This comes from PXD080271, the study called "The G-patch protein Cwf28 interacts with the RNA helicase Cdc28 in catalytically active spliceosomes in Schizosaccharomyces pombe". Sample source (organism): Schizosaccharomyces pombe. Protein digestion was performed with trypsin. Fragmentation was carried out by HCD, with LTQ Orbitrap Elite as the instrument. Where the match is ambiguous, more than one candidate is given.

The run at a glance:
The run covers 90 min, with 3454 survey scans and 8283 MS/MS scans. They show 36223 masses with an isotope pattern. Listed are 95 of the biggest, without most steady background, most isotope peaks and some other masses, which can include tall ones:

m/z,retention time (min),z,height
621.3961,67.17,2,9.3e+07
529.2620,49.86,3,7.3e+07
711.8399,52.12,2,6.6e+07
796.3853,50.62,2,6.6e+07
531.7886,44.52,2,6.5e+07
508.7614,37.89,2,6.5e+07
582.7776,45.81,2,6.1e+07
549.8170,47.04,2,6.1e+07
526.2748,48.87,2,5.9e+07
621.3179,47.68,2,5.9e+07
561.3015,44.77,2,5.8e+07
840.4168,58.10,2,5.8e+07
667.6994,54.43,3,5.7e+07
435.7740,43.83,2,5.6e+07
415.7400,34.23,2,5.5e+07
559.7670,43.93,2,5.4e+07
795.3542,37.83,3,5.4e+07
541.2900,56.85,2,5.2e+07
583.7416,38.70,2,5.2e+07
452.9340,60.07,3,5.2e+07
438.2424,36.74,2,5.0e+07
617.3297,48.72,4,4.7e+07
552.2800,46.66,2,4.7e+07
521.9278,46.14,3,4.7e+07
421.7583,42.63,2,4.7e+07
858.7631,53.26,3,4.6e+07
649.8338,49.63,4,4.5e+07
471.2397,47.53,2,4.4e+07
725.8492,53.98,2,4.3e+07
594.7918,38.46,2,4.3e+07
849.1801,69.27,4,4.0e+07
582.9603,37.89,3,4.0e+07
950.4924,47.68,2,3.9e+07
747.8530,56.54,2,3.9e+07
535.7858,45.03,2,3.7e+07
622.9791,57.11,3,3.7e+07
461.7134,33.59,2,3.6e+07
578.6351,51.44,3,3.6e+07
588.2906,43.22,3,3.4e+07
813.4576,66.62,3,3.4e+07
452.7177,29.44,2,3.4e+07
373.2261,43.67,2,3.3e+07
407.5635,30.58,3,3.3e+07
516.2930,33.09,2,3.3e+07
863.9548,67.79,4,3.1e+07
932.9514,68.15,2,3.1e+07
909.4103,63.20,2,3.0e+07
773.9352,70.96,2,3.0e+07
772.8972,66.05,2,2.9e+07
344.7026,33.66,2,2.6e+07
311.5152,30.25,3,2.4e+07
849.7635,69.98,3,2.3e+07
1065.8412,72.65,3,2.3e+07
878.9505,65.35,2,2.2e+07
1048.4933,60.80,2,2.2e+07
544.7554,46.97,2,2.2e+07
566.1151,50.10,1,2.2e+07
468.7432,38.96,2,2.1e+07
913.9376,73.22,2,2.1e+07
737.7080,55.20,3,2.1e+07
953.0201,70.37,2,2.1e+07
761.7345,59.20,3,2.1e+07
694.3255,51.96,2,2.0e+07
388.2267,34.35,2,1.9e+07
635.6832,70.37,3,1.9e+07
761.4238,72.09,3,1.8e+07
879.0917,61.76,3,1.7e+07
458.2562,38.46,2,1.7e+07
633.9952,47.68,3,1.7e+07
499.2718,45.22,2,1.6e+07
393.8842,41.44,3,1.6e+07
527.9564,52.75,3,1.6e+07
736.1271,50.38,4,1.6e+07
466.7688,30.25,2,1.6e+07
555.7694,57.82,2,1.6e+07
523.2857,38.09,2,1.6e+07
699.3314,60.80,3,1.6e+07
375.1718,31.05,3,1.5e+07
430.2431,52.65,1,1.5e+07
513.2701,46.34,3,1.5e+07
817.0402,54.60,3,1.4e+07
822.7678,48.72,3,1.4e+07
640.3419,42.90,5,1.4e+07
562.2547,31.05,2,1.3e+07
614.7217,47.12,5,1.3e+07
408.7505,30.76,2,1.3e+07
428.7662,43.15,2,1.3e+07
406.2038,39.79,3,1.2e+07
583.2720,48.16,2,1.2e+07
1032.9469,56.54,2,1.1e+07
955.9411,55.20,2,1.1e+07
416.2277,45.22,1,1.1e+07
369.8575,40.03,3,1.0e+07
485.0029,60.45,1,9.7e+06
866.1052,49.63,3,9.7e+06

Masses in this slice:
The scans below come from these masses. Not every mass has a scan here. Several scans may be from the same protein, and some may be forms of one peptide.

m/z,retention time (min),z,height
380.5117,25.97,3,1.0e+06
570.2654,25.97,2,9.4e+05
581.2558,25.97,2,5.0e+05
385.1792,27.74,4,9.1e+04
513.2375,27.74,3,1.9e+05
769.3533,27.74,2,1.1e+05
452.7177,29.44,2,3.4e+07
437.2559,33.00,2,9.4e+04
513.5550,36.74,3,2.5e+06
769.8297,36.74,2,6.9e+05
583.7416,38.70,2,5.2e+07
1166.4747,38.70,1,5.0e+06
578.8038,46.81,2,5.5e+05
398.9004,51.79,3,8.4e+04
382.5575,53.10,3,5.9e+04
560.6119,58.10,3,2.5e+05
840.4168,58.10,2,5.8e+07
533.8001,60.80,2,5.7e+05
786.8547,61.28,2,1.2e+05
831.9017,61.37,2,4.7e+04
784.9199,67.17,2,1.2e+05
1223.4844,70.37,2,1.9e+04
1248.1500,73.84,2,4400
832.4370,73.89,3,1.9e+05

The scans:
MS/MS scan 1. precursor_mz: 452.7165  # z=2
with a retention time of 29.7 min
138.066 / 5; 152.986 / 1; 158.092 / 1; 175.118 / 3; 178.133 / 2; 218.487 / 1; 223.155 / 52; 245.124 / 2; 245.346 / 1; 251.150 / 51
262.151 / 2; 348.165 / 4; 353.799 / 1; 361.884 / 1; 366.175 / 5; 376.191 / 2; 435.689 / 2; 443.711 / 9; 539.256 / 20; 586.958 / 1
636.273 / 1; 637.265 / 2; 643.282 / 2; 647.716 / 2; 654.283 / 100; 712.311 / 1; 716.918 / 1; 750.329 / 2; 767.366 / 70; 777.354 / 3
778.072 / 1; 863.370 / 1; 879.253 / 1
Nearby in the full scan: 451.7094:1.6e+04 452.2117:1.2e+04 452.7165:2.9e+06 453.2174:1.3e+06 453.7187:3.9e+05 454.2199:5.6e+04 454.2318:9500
Leading candidate: HLDYNSR - 99%
Ions assigned: 654.283 = y5; 767.366 = y6; 223.155 = a2; 251.150 = b2; 539.256 = y4; 443.711 = prec-18(2+); 366.175 = b3; 348.165 = b3-18; 175.118 = y1; 376.191 = y3; 262.151 = y2; 643.282 = b5; 245.124 = y2-17; 158.092 = y1-17; 636.273 = y5-18

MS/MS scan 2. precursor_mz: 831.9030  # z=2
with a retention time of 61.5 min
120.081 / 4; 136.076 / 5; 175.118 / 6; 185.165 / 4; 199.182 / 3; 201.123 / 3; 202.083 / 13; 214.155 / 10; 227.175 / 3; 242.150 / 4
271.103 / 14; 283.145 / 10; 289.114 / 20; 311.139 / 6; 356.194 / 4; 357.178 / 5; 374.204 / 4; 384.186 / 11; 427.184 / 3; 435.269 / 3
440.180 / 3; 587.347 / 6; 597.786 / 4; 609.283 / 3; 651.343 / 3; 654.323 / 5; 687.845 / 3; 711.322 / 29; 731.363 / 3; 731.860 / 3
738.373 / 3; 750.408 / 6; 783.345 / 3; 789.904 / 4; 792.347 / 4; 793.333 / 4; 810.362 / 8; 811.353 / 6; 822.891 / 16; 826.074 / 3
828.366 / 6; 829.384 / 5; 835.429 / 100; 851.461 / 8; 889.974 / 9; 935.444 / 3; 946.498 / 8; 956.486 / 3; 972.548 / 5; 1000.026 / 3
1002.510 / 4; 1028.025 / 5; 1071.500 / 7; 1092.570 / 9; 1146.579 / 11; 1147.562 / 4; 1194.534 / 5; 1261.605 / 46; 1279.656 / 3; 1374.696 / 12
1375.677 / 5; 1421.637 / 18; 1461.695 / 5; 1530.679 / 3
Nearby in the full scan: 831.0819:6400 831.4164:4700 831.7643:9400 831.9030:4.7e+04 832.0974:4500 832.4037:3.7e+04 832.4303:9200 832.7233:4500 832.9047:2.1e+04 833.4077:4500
Leading candidate: SNSIDN(-17.03)LTPSSELFR - 70%
Ions assigned: 835.429 = y7; 1261.605 = y11; 289.114 = b3; 822.891 = prec-18(2+); 271.103 = b3-18; 202.083 = b2; 1374.696 = y12; 1146.579 = y10; 384.186 = b4-18; 810.362 = b8-18; 175.118 = y1; 811.353 = b8-17; 828.366 = b8; 1461.695 = y13; 120.081 = imm. F; 738.373 = y6; 731.860 = y13(2+) iso1; 731.363 = y13(2+); 435.269 = y3; 201.123 = SI internal; 651.343 = y5; 687.845 = y12(2+); 427.184 = DN(-17.03)LT internal

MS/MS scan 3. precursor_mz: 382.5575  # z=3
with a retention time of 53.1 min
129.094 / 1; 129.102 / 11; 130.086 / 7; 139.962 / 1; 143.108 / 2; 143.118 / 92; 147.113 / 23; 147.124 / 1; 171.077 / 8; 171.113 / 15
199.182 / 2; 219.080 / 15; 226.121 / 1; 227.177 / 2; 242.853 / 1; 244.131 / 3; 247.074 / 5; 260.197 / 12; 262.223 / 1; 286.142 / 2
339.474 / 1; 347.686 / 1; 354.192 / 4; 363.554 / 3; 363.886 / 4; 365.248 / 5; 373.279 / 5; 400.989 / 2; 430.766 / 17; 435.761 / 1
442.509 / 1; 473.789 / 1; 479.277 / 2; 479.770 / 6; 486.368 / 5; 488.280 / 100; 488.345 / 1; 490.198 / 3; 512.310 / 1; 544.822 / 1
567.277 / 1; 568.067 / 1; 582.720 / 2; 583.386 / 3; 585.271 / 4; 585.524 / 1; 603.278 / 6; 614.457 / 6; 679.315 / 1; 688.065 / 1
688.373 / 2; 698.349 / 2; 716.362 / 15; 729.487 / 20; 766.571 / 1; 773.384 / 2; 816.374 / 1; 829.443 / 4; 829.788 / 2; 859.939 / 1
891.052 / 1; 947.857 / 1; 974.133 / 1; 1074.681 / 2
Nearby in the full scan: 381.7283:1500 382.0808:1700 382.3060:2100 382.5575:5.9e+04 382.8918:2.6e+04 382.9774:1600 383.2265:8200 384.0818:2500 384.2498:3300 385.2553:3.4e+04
Leading candidate: GLDMDKLIIK - 99%
Ions assigned: 488.280 = y8(2+); 143.118 = a2; 147.113 = y1; 729.487 = y6; 430.766 = y7(2+); 219.080 = DM-28 internal; 171.113 = b2; 260.197 = y2; 129.102 = y1-18; 130.086 = y1-17; 479.770 = y8-17(2+); 614.457 = y5; 247.074 = DM internal; 373.279 = y3; 486.368 = y4; 365.248 = y6(2+); 244.131 = DK internal; 490.198 = DMDK internal; 227.177 = LI internal; 479.277 = y8-18(2+); 286.142 = b3; 773.384 = b7; 199.182 = LI-28 internal; 544.822 = y9(2+)

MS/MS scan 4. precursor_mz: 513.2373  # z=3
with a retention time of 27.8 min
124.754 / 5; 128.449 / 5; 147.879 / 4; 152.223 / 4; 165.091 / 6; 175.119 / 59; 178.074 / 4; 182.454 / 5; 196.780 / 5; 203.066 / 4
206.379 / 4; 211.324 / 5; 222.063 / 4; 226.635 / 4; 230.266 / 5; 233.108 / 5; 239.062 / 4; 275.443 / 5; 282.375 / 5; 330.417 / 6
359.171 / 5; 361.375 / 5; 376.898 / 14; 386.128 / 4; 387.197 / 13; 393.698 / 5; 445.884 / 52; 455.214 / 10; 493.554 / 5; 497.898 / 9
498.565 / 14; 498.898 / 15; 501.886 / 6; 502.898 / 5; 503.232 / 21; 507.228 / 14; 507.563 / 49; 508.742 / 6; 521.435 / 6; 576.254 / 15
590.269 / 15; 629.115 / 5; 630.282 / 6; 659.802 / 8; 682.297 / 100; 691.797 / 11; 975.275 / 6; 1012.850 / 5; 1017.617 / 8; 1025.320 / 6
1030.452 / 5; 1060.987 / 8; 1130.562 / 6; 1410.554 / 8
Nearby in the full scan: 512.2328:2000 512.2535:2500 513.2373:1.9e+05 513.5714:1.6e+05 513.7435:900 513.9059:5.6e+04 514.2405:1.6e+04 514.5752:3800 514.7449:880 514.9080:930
Leading candidate: SDRYTERENPDR - 99%
Ions assigned: 682.297 = b11(2+); 175.119 = y1; 445.884 = y10(3+); 507.563 = prec-17(3+); 576.254 = b9(2+); 590.269 = y9(2+); 507.228 = prec-18(3+); 387.197 = y3; 659.802 = y10-17(2+); 630.282 = y5; 508.742 = y8(2+); 393.698 = y6(2+); 359.171 = b3; 203.066 = b2

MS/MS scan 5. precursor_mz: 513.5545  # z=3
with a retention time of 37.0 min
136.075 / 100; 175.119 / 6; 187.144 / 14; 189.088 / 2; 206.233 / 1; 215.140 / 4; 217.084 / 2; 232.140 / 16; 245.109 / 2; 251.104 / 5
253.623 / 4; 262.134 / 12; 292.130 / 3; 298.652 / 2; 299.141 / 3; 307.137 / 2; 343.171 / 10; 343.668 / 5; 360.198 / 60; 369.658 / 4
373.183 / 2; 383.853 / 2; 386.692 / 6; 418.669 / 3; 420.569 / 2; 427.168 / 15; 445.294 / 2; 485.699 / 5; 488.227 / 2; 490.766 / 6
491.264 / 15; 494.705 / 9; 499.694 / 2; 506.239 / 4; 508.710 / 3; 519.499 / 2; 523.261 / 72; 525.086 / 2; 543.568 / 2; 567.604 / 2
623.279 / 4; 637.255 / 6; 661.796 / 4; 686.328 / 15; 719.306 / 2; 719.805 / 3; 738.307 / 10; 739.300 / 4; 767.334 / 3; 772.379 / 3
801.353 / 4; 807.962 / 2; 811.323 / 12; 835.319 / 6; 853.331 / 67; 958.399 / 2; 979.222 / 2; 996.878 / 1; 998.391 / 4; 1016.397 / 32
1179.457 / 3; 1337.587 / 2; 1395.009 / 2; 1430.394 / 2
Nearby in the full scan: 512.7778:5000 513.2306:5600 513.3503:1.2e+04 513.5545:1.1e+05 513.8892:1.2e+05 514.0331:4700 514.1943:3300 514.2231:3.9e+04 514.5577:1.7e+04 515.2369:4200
Leading candidate: TDRYSDDYYQGR - 99%
Ions assigned: 136.075 = imm. Y; 523.261 = y4; 853.331 = b7; 360.198 = y3; 1016.397 = b8; 232.140 = y2; 427.168 = b7(2+); 686.328 = y5; 262.134 = y4(2+); 738.307 = b6; 343.171 = y3-17; 175.119 = y1; 835.319 = b7-18; 251.104 = YS internal; 343.668 = y5(2+); 801.353 = y6; 369.658 = b6(2+); 506.239 = y4-17; 998.391 = b8-18; 253.623 = y4-17(2+); 623.279 = b5; 661.796 = y10(2+); 292.130 = YQ internal; 1179.457 = b9; 719.805 = y11(2+) iso1; 508.710 = b8(2+); 217.084 = b2; 373.183 = b3; 719.306 = y11(2+); 499.694 = b8-18(2+); 189.088 = a2

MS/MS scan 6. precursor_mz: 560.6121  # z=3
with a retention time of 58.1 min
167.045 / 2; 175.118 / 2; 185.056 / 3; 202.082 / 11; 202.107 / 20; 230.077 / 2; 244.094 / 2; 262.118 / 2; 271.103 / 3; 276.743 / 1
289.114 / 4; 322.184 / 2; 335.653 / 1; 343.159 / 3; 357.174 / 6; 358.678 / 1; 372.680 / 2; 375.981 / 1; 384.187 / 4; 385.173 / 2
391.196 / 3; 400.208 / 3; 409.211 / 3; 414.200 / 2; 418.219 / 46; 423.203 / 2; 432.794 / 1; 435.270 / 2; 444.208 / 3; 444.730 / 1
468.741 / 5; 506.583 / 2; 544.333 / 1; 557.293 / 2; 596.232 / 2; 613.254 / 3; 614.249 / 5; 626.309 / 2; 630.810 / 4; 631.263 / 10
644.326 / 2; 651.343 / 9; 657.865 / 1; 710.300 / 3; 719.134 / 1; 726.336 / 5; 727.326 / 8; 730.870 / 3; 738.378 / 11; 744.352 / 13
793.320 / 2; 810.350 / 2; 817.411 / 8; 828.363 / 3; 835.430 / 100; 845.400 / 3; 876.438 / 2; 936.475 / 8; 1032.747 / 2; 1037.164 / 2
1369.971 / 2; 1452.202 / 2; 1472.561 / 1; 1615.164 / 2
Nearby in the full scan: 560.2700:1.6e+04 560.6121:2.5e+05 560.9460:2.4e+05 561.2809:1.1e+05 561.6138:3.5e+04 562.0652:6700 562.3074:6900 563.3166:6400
Leading candidate: SNSIDNLTPSSELFR - 99%
Ions assigned: 835.430 = y7; 418.219 = y7(2+); 744.352 = b7; 738.378 = y6; 202.082 = b2; 631.263 = b6; 651.343 = y5; 936.475 = y8; 817.411 = y7-18; 727.326 = b7-17; 726.336 = b7-18; 468.741 = y8(2+); 384.187 = b4-18; 289.114 = b3; 630.810 = y11-18(2+); 828.363 = b8-17; 271.103 = b3-18; 613.254 = b6-18; 444.208 = DNLT internal; 185.056 = b2-17; 730.870 = y13-18(2+); 409.211 = y7-18(2+); 845.400 = b8; 343.159 = IDN internal; 175.118 = y1; 230.077 = DN internal; 385.173 = b4-17; 322.184 = y2; 435.270 = y3

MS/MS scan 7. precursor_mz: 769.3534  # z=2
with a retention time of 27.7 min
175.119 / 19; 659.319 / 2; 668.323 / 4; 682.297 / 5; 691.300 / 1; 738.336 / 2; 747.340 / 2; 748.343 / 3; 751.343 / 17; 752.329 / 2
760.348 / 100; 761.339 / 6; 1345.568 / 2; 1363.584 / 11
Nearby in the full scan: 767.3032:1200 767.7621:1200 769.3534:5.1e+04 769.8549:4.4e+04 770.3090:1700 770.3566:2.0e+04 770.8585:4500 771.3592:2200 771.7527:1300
Leading candidate: SDRYTERENPDR - 90%
Ions assigned: 760.348 = prec-18(2+); 175.119 = y1; 1363.584 = b11; 682.297 = b11(2+); 668.323 = y10(2+); 659.319 = y10-18(2+); 1345.568 = b11-18

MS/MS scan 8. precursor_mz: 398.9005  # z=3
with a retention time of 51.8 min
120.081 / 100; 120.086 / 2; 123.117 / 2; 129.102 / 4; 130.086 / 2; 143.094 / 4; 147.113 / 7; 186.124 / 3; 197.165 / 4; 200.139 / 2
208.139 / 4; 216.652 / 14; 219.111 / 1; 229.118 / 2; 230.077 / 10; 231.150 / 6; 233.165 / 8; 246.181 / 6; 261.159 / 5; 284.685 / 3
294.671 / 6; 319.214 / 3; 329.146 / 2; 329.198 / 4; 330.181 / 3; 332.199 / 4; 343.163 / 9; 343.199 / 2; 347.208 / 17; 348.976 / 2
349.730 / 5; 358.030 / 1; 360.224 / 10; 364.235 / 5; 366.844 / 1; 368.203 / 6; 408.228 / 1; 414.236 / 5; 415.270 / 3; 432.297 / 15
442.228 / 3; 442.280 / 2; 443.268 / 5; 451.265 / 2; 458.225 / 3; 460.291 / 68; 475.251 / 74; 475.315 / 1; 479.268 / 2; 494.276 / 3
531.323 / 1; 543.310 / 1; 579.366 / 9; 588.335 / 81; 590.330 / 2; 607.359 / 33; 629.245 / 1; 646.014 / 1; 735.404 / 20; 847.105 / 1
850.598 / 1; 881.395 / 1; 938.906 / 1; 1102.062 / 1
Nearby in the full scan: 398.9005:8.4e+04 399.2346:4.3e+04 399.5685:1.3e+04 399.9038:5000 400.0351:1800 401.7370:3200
Leading candidate: KAFIFLDNVK - 99%
Ions assigned: 120.081 = imm. F; 588.335 = y5; 475.251 = y4; 460.291 = b4; 607.359 = b5; 735.404 = y6; 347.208 = b3; 432.297 = a4; 230.077 = DN internal; 360.224 = y3; 579.366 = a5; 343.163 = LDN internal; 233.165 = FI-28 internal; 147.113 = y1; 246.181 = y2; 294.671 = y5(2+); 368.203 = y6(2+); 443.268 = b4-17; 261.159 = FI internal; 332.199 = AFI internal; 129.102 = y1-18; 329.198 = b3-18; 458.225 = y4-17; 319.214 = a3; 442.228 = LDNV internal; 330.181 = b3-17; 200.139 = b2; 130.086 = y1-17; 329.146 = DNV internal; 442.280 = b4-18; 229.118 = LD internal; 590.330 = b5-17; 479.268 = AFIF internal; 343.199 = y3-17; 408.228 = FIF internal; 219.111 = AF internal

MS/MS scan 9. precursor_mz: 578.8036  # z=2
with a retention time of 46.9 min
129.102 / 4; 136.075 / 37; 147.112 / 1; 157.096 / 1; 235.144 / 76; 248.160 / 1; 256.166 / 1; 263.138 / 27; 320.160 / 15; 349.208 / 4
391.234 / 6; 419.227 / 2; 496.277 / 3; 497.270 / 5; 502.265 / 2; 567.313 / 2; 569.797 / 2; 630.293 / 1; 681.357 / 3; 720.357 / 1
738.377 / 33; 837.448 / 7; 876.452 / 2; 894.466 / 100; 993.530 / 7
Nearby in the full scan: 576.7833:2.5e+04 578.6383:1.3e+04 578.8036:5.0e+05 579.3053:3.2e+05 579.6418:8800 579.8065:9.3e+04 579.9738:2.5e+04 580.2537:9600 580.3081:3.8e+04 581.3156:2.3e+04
Leading candidate: YVGVGNAFTTK - 99%
Ions assigned: 894.466 = y9; 235.144 = a2; 136.075 = imm. Y; 738.377 = y7; 263.138 = b2; 320.160 = b3; 993.530 = y10; 837.448 = y8; 391.234 = a4; 497.270 = y10(2+); 349.208 = y3; 129.102 = y1-18; 496.277 = y4; 681.357 = y6; 569.797 = prec-18(2+); 419.227 = b4; 567.313 = y5; 876.452 = y9-18; 248.160 = y2; 157.096 = VG internal; 256.166 = VGV internal; 147.112 = y1

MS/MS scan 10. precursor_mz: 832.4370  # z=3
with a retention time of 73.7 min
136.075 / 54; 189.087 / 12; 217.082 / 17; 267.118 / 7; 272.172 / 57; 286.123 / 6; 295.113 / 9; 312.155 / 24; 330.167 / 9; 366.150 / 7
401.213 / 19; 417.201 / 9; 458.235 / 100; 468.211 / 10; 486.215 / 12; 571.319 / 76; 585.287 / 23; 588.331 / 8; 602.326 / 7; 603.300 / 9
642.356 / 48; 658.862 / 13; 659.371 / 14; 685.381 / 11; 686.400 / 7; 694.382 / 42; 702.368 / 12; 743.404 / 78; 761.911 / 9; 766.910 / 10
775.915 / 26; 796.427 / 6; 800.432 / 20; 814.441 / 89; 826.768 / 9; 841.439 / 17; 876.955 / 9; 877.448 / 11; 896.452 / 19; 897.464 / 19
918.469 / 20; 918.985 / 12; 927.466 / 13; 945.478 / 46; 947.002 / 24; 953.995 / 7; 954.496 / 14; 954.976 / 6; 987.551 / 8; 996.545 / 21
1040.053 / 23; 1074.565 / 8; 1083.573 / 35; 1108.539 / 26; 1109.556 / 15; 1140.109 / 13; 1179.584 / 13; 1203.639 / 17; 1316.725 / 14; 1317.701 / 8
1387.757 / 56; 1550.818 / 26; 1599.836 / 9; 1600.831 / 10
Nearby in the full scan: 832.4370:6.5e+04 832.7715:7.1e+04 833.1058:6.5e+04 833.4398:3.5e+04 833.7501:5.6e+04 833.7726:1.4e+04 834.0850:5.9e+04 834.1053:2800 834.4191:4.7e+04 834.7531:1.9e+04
Leading candidate: DTLSSVVGHPPLLAYMATALGEPR - 99%
Ions assigned: 458.235 = y4; 814.441 = y8; 743.404 = y7; 571.319 = y5; 272.172 = y2; 1387.757 = b14; 136.075 = imm. Y; 642.356 = y6; 945.478 = y9; 694.382 = b14(2+); 1083.573 = y21(2+); 1550.818 = b15; 1108.539 = y10; 775.915 = b15(2+); 312.155 = b3-18; 947.002 = y18(2+); 585.287 = b6-18; 1040.053 = y20(2+); 996.545 = y19(2+); 918.469 = b18-18(2+); 800.432 = y15(2+); 401.213 = y3; 897.464 = y17(2+); 896.452 = b9; 217.082 = b2; 841.439 = b16(2+); 1203.639 = b12; 954.496 = b19-18(2+) iso1; 1316.725 = b13; 1179.584 = y11; 1140.109 = y22(2+); 927.466 = b18(2+); 658.862 = b13(2+); 189.087 = a2; 486.215 = b5-18; 702.368 = b7; 685.381 = b14-18(2+); 1600.831 = y15 iso1; 766.910 = b15-18(2+); 330.167 = b3; 417.201 = b4; 1599.836 = y15; 603.300 = b6; 826.768 = prec-17(3+); 876.955 = b17(2+); 295.113 = YM internal; 987.551 = y19-18(2+); 1074.565 = y21-18(2+); 602.326 = b12(2+); 953.995 = b19-18(2+); 267.118 = YM-28 internal; 366.150 = AYM internal; 796.427 = y8-18

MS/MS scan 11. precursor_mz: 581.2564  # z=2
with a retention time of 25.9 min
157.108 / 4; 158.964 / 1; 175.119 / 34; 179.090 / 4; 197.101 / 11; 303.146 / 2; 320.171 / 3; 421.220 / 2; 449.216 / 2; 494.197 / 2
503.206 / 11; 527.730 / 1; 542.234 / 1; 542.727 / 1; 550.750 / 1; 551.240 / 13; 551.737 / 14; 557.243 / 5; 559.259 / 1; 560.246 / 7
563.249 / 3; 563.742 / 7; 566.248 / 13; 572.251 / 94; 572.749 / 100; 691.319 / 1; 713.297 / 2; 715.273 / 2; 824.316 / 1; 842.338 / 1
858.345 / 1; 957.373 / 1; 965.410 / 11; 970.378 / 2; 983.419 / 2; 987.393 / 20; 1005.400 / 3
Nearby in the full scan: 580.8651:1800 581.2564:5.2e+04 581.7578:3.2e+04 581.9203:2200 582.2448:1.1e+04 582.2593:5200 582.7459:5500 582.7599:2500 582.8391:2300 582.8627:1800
Leading candidate: no reliable match

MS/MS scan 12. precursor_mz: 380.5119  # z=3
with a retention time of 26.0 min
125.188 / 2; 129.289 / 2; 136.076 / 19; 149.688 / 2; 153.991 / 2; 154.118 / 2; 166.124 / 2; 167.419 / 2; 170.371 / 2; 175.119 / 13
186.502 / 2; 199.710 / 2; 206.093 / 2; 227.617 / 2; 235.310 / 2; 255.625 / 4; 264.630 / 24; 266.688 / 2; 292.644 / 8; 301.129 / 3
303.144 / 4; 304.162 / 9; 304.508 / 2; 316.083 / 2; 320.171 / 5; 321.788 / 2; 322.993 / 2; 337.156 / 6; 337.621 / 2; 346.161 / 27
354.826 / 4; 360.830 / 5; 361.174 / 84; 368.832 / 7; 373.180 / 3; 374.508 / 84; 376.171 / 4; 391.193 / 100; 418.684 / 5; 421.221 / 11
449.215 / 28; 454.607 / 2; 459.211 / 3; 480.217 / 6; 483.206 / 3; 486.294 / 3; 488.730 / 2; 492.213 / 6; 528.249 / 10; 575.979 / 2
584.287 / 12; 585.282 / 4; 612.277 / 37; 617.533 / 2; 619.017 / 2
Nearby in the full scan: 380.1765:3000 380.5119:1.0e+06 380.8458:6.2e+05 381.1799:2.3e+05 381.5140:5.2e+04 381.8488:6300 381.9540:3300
Leading candidate: YREYHSER - 99%
Ions assigned: 391.193 = y3; 374.508 = prec-18(3+); 612.277 = b4; 449.215 = b3; 346.161 = y5(2+); 264.630 = y4(2+); 136.076 = imm. Y; 175.119 = y1; 421.221 = a3; 528.249 = y4; 304.162 = y2; 480.217 = y7-17(2+); 337.156 = y5-18(2+); 418.684 = b6(2+); 320.171 = b2; 255.625 = y4-18(2+); 303.144 = b2-17; 373.180 = y3-18; 483.206 = b7(2+); 301.129 = YH internal; 488.730 = y7(2+)

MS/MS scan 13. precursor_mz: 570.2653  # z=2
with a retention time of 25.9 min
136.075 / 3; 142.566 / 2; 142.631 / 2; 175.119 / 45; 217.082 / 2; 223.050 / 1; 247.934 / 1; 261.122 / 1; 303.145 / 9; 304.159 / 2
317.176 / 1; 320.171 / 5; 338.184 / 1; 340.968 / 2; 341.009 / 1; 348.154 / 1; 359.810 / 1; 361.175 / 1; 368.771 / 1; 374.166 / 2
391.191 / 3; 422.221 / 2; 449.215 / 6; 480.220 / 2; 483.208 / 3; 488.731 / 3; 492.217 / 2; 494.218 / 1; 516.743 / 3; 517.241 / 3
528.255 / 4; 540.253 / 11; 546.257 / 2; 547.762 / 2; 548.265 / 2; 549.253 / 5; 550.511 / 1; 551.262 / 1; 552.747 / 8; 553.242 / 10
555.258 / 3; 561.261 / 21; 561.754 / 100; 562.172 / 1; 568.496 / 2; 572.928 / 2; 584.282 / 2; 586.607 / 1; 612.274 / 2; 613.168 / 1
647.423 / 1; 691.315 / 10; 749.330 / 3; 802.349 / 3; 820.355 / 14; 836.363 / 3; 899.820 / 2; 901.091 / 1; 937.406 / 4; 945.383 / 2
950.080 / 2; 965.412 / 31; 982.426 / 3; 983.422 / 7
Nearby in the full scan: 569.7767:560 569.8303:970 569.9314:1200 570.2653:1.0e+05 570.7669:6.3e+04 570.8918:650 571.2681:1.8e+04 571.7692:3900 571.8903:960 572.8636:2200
The same neutral mass as scan 12, in a different charge state and at about the same time. Shared peaks include that scan's b3, b4, b7(2+), y1, y2, y3, y4 and y7(2+).
Leading candidate: YREYHSER - 99%
Ions assigned: 561.754 = prec-17(2+); 175.119 = y1; 965.412 = b7; 561.261 = prec-18(2+); 820.355 = y6; 691.315 = y5; 303.145 = b2-17; 449.215 = b3; 320.171 = b2; 528.255 = y4; 749.330 = b5; 391.191 = y3; 483.208 = b7(2+); 136.075 = imm. Y; 802.349 = y6-18; 488.731 = y7(2+); 836.363 = b6; 612.274 = b4; 304.159 = y2; 480.220 = y7-17(2+); 374.166 = y3-17; 217.082 = SE internal; 584.282 = a4

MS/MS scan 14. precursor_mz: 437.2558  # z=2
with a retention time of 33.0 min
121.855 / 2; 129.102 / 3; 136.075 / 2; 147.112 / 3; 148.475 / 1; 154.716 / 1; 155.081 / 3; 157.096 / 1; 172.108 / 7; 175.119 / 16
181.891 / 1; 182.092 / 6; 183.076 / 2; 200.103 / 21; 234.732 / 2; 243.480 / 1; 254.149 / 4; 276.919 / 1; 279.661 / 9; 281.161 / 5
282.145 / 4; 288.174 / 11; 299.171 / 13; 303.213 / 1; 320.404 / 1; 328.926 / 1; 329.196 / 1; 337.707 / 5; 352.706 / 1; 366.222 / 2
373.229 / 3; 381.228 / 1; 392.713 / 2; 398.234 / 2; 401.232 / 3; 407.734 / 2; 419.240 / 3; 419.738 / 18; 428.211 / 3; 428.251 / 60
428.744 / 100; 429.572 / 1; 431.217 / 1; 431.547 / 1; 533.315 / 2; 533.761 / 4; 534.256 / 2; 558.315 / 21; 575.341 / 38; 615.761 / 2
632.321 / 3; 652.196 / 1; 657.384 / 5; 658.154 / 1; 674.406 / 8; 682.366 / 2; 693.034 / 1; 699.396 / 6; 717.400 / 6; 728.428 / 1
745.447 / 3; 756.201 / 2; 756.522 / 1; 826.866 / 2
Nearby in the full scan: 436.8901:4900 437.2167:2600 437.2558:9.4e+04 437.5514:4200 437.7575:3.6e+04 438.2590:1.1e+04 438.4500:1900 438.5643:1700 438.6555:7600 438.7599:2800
Leading candidate: QAVPFRR - 85%
Ions assigned: 428.744 = prec-17(2+); 428.251 = prec-18(2+); 575.341 = y4; 200.103 = b2; 558.315 = y4-17; 175.119 = y1; 299.171 = b3; 288.174 = y4(2+); 279.661 = y4-17(2+); 674.406 = y5; 172.108 = a2; 699.396 = b6; 182.092 = b2-18; 281.161 = b3-18; 337.707 = y5(2+); 657.384 = y5-17; 282.145 = b3-17; 745.447 = y6; 401.232 = PFR internal; 373.229 = y6(2+); 183.076 = b2-17; 682.366 = b6-17; 329.196 = y5-17(2+)

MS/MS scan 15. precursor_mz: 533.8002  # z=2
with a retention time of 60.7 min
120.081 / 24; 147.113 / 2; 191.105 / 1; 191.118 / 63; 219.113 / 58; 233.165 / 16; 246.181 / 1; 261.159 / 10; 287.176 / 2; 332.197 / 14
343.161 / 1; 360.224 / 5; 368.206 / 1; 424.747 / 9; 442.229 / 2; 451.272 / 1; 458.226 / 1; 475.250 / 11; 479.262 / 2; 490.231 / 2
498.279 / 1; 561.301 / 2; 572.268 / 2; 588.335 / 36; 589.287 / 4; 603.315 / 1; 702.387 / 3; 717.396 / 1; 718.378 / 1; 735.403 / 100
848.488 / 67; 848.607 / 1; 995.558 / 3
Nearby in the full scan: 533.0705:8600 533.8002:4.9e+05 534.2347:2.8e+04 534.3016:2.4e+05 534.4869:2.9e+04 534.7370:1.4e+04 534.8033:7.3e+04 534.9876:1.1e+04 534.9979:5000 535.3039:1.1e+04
Relative to scan 8, this peptide measures about 128.09 Da lighter. The peaks in common include scan 8's y1, y2, y3, y4, y5, y6 and y6(2+). Moved by the same mass: that scan's b3 to 219.113 (b2 here), b4 to 332.197 (b3 here), b5 to 479.262 (b4 here).
Leading candidate: AFIFLDNVK - 99%
Ions assigned: 735.403 = y6; 848.488 = y7; 191.118 = a2; 219.113 = b2; 588.335 = y5; 120.081 = imm. F; 233.165 = FI-28 internal; 332.197 = b3; 475.250 = y4; 261.159 = FI internal; 424.747 = y7(2+); 360.224 = y3; 995.558 = y8; 490.231 = FLDN internal; 442.229 = LDNV internal; 479.262 = b4; 147.113 = y1; 451.272 = a4; 368.206 = y6(2+); 718.378 = y6-17; 246.181 = y2; 458.226 = y4-17; 717.396 = y6-18; 498.279 = y8(2+); 343.161 = LDN internal

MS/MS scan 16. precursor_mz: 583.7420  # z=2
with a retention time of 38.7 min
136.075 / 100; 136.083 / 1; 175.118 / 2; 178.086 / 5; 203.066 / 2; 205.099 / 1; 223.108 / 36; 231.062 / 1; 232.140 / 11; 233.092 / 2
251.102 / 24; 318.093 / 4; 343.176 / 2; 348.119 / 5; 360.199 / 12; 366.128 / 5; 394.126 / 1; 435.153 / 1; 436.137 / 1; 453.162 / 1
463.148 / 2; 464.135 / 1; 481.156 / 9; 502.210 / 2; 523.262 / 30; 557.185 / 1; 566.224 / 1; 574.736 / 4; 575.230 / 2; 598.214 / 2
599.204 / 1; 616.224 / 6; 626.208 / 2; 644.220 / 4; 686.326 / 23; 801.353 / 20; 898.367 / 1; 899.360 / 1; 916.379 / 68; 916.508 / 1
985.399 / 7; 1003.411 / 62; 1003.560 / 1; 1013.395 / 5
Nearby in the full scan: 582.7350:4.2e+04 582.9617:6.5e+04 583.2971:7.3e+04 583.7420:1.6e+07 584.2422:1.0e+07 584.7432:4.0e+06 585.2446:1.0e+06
Against scan 5, the neutral mass is about 372.17 Da lighter. The peaks in common include that scan's y1, y2, y3, y4, y5 and y6. Shifted by that mass: that scan's b5 to 251.102 (b2 here), b6 to 366.128 (b3 here), b7 to 481.156 (b4 here), b8 to 644.220 (b5 here).
Leading candidate: YSDDYYQGR - 99%
Ions assigned: 136.075 = imm. Y; 916.379 = y7; 1003.411 = y8; 223.108 = a2; 523.262 = y4; 251.102 = b2; 686.326 = y5; 801.353 = y6; 360.199 = y3; 232.140 = y2; 481.156 = b4; 985.399 = y8-18; 616.224 = a5; 366.128 = b3; 348.119 = b3-18; 574.736 = prec-18(2+); 318.093 = SDD internal; 644.220 = b5; 233.092 = b2-18; 463.148 = b4-18; 575.230 = prec-17(2+); 175.118 = y1; 343.176 = y3-17; 203.066 = SD internal; 626.208 = b5-18; 502.210 = y8(2+); 453.162 = a4; 394.126 = DDY internal; 899.360 = y7-17; 231.062 = DD internal; 557.185 = DDYY internal; 898.367 = y7-18

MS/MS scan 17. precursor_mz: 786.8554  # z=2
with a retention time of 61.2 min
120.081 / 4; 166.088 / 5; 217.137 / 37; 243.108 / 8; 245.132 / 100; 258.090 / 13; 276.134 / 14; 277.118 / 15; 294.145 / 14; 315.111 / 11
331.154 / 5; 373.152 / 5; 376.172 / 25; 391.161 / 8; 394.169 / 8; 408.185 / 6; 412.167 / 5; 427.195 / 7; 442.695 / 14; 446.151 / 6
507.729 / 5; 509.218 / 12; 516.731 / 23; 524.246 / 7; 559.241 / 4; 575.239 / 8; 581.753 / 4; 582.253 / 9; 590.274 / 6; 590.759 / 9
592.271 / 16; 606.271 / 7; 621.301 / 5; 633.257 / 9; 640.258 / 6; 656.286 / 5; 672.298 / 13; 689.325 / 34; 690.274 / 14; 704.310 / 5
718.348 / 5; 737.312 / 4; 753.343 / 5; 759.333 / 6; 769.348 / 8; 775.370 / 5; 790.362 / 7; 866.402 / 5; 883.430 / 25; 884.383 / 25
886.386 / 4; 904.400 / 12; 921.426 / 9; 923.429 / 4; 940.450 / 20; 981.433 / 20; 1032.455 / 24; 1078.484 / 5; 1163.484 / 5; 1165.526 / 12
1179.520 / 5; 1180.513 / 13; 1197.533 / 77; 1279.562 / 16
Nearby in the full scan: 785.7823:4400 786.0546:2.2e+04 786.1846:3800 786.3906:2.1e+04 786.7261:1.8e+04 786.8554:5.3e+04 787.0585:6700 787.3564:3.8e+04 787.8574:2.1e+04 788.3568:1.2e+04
Leading candidate: MIMPC(+57.02)GPPPPSNQF - 99%
Ions assigned: 245.132 = b2; 1197.533 = y11; 217.137 = a2; 689.325 = y6; 884.383 = b8; 376.172 = b3; 883.430 = y8; 940.450 = y9; 981.433 = b9; 592.271 = y5; 1279.562 = b12; 277.118 = y2-17; 294.145 = y2; 690.274 = b6; 276.134 = y2-18; 258.090 = PC(+57.02) internal; 1180.513 = y11-17; 672.298 = y6-17; 509.218 = PC(+57.02)GPP internal; 1165.526 = b11; 315.111 = PC(+57.02)G internal; 633.257 = b5; 769.348 = y7-17; 243.108 = NQ internal; 391.161 = y3-17; 606.271 = PC(+57.02)GPPP internal; 524.246 = PPSNQ internal; 427.195 = PSNQ internal; 446.151 = MPC(+57.02)G internal; 408.185 = y3; 866.402 = y8-17; 1179.520 = y11-18; 1078.484 = b10; 166.088 = y1; 621.301 = PPPSNQ internal; 412.167 = PC(+57.02)GP internal; 120.081 = imm. F; 923.429 = y9-17

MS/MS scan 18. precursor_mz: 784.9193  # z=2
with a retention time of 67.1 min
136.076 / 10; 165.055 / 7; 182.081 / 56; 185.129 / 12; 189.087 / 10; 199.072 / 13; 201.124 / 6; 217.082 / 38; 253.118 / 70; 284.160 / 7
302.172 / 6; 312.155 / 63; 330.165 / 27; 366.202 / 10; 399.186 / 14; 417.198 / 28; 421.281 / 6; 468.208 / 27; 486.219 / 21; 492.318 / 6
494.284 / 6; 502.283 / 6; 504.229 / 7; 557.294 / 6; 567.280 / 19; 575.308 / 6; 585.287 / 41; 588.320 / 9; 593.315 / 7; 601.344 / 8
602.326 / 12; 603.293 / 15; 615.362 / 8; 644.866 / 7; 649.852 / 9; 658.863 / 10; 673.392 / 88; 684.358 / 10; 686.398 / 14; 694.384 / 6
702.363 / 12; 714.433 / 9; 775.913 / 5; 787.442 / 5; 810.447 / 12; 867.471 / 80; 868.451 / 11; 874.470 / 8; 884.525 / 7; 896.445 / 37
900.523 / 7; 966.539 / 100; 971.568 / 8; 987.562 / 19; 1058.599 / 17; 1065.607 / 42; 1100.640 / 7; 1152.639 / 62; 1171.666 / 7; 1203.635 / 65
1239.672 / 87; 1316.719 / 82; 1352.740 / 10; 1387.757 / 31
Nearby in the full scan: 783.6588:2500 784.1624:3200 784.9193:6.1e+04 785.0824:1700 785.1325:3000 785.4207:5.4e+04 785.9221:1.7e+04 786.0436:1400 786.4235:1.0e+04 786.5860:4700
Against scan 10, this peptide measures about 926.47 Da lighter. The peaks in common include that scan's b7, b9, b12, b12(2+), b13, b13(2+), b14 and b14(2+). Shifted by that mass: scan 10's y11 to 253.118 (y2 here).
Leading candidate: DTLSSVVGHPPLLAY - 99%
Ions assigned: 966.539 = y9; 673.392 = y6; 1239.672 = y12; 1316.719 = b13; 867.471 = y8; 253.118 = y2; 1203.635 = b12; 312.155 = b3-18; 1152.639 = y11; 182.081 = y1; 1065.607 = y10; 585.287 = b6-18; 217.082 = b2; 896.445 = b9; 1387.757 = b14; 417.198 = b4; 330.165 = b3; 486.219 = b5-18; 603.293 = b6; 399.186 = b4-18; 199.072 = b2-18; 810.447 = y7; 602.326 = b12(2+); 185.129 = LA internal; 702.363 = b7; 868.451 = a9; 136.076 = imm. Y; 189.087 = a2; 684.358 = b7-18; 658.863 = b13(2+); 366.202 = y3; 649.852 = b13-18(2+); 504.229 = b5; 593.315 = b12-18(2+); 421.281 = PPLL internal; 492.318 = PPLLA internal; 302.172 = a3; 201.124 = LS internal; 694.384 = b14(2+); 775.913 = prec-18(2+)

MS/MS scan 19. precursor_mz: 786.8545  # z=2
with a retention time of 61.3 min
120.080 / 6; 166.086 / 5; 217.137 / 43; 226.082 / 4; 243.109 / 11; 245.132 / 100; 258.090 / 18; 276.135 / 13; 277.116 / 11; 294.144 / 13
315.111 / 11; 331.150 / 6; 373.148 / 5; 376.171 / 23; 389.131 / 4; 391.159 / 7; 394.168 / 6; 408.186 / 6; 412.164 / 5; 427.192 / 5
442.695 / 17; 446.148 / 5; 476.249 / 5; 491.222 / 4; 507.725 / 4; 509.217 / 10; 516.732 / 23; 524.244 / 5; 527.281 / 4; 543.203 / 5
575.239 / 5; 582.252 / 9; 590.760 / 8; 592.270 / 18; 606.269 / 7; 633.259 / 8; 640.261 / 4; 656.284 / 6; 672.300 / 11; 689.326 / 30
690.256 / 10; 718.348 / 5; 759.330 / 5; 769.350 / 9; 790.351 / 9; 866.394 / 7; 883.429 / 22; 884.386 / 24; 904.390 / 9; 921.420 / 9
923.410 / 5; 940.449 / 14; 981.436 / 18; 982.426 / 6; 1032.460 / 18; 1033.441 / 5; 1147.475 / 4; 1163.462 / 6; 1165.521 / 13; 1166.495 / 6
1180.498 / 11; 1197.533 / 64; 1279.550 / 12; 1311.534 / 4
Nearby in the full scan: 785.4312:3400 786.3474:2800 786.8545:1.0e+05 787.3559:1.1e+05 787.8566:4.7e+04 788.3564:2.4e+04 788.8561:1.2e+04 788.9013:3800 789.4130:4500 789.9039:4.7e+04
Same precursor as scan 17 and at about the same time. Shared peaks include scan 17's y1, y2, y3, y5, y6, y8, y9 and y11.
Leading candidate: MIMPC(+57.02)GPPPPSNQF - 99%
Ions assigned: 245.132 = b2; 1197.533 = y11; 217.137 = a2; 689.326 = y6; 884.386 = b8; 376.171 = b3; 883.429 = y8; 592.270 = y5; 258.090 = PC(+57.02) internal; 981.436 = b9; 940.449 = y9; 1165.521 = b11; 276.135 = y2-18; 294.144 = y2; 1279.550 = b12; 277.116 = y2-17; 315.111 = PC(+57.02)G internal; 672.300 = y6-17; 1180.498 = y11-17; 243.109 = NQ internal; 509.217 = PC(+57.02)GPP internal; 769.350 = y7-17; 633.259 = b5; 391.159 = y3-17; 606.269 = PC(+57.02)GPPP internal; 866.394 = y8-17; 408.186 = y3; 120.080 = imm. F; 923.410 = y9-17; 524.244 = PPSNQ internal; 427.192 = PSNQ internal; 476.249 = PPPPS internal; 412.164 = PC(+57.02)GP internal; 166.086 = y1; 446.148 = MPC(+57.02)G internal; 575.239 = y5-17; 389.131 = MPC(+57.02) internal; 1311.534 = y12-17

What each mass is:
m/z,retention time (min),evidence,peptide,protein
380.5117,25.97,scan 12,YREYHSER,cwf28
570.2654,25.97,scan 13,YREYHSER,cwf28
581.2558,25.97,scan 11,no label,-
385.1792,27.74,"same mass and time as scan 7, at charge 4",SDRYTERENPDR,cwf28
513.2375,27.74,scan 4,SDRYTERENPDR,cwf28
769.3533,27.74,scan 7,SDRYTERENPDR,cwf28
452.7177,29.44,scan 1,HLDYNSR,cwf28
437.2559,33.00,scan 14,QAVPFRR,rpl1701 (or a close relative)
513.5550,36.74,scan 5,TDRYSDDYYQGR,cwf28
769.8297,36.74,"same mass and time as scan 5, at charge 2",TDRYSDDYYQGR,cwf28
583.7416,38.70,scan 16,YSDDYYQGR,cwf28
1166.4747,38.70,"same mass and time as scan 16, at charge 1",YSDDYYQGR,cwf28
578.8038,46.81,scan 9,YVGVGNAFTTK,SPBC211.05
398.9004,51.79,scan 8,KAFIFLDNVK,rpl1701 (or a close relative)
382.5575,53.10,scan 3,GLDMDKLIIK,rpl1701 (or a close relative)
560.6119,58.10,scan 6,SNSIDNLTPSSELFR,cwf28
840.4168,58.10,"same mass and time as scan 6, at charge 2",SNSIDNLTPSSELFR,cwf28
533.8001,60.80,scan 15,AFIFLDNVK,rpl1701 (or a close relative)
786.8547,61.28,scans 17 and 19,MIMPC(+57.02)GPPPPSNQF,SPBC211.05
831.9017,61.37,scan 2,SNSIDN(-17.03)LTPSSELFR (uncertain),"cwf28, if the peptide is right"
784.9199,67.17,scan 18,DTLSSVVGHPPLLAY,SPBC211.05
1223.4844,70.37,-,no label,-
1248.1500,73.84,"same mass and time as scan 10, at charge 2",DTLSSVVGHPPLLAYMATALGEPR,SPBC211.05
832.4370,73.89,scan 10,DTLSSVVGHPPLLAYMATALGEPR,SPBC211.05

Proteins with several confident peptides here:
- Scans 1, 4, 5, 6, 7, 12, 13 and 16: 6 peptides of Pre-mRNA-splicing factor cwf28 (cwf28, O43031). These scans cover residues 275-289, 307-313, 327-334, 340-351 and 362-373 of its 381 residues. Scan 2 may belong here too.
- Scans 3, 8, 14 and 15: 4 peptides of Large ribosomal subunit protein uL22A (rpl1701, O14339). These scans cover residues 43-52, 56-62 and 106-115 of its 187 residues. Each could also come from a close relative.
- Scans 9, 10, 17, 18 and 19: 4 peptides of Uncharacterized protein C211.05 (SPBC211.05, Q9P7R6). These scans cover residues 18-28, 38-61 and 72-85 of its 85 residues.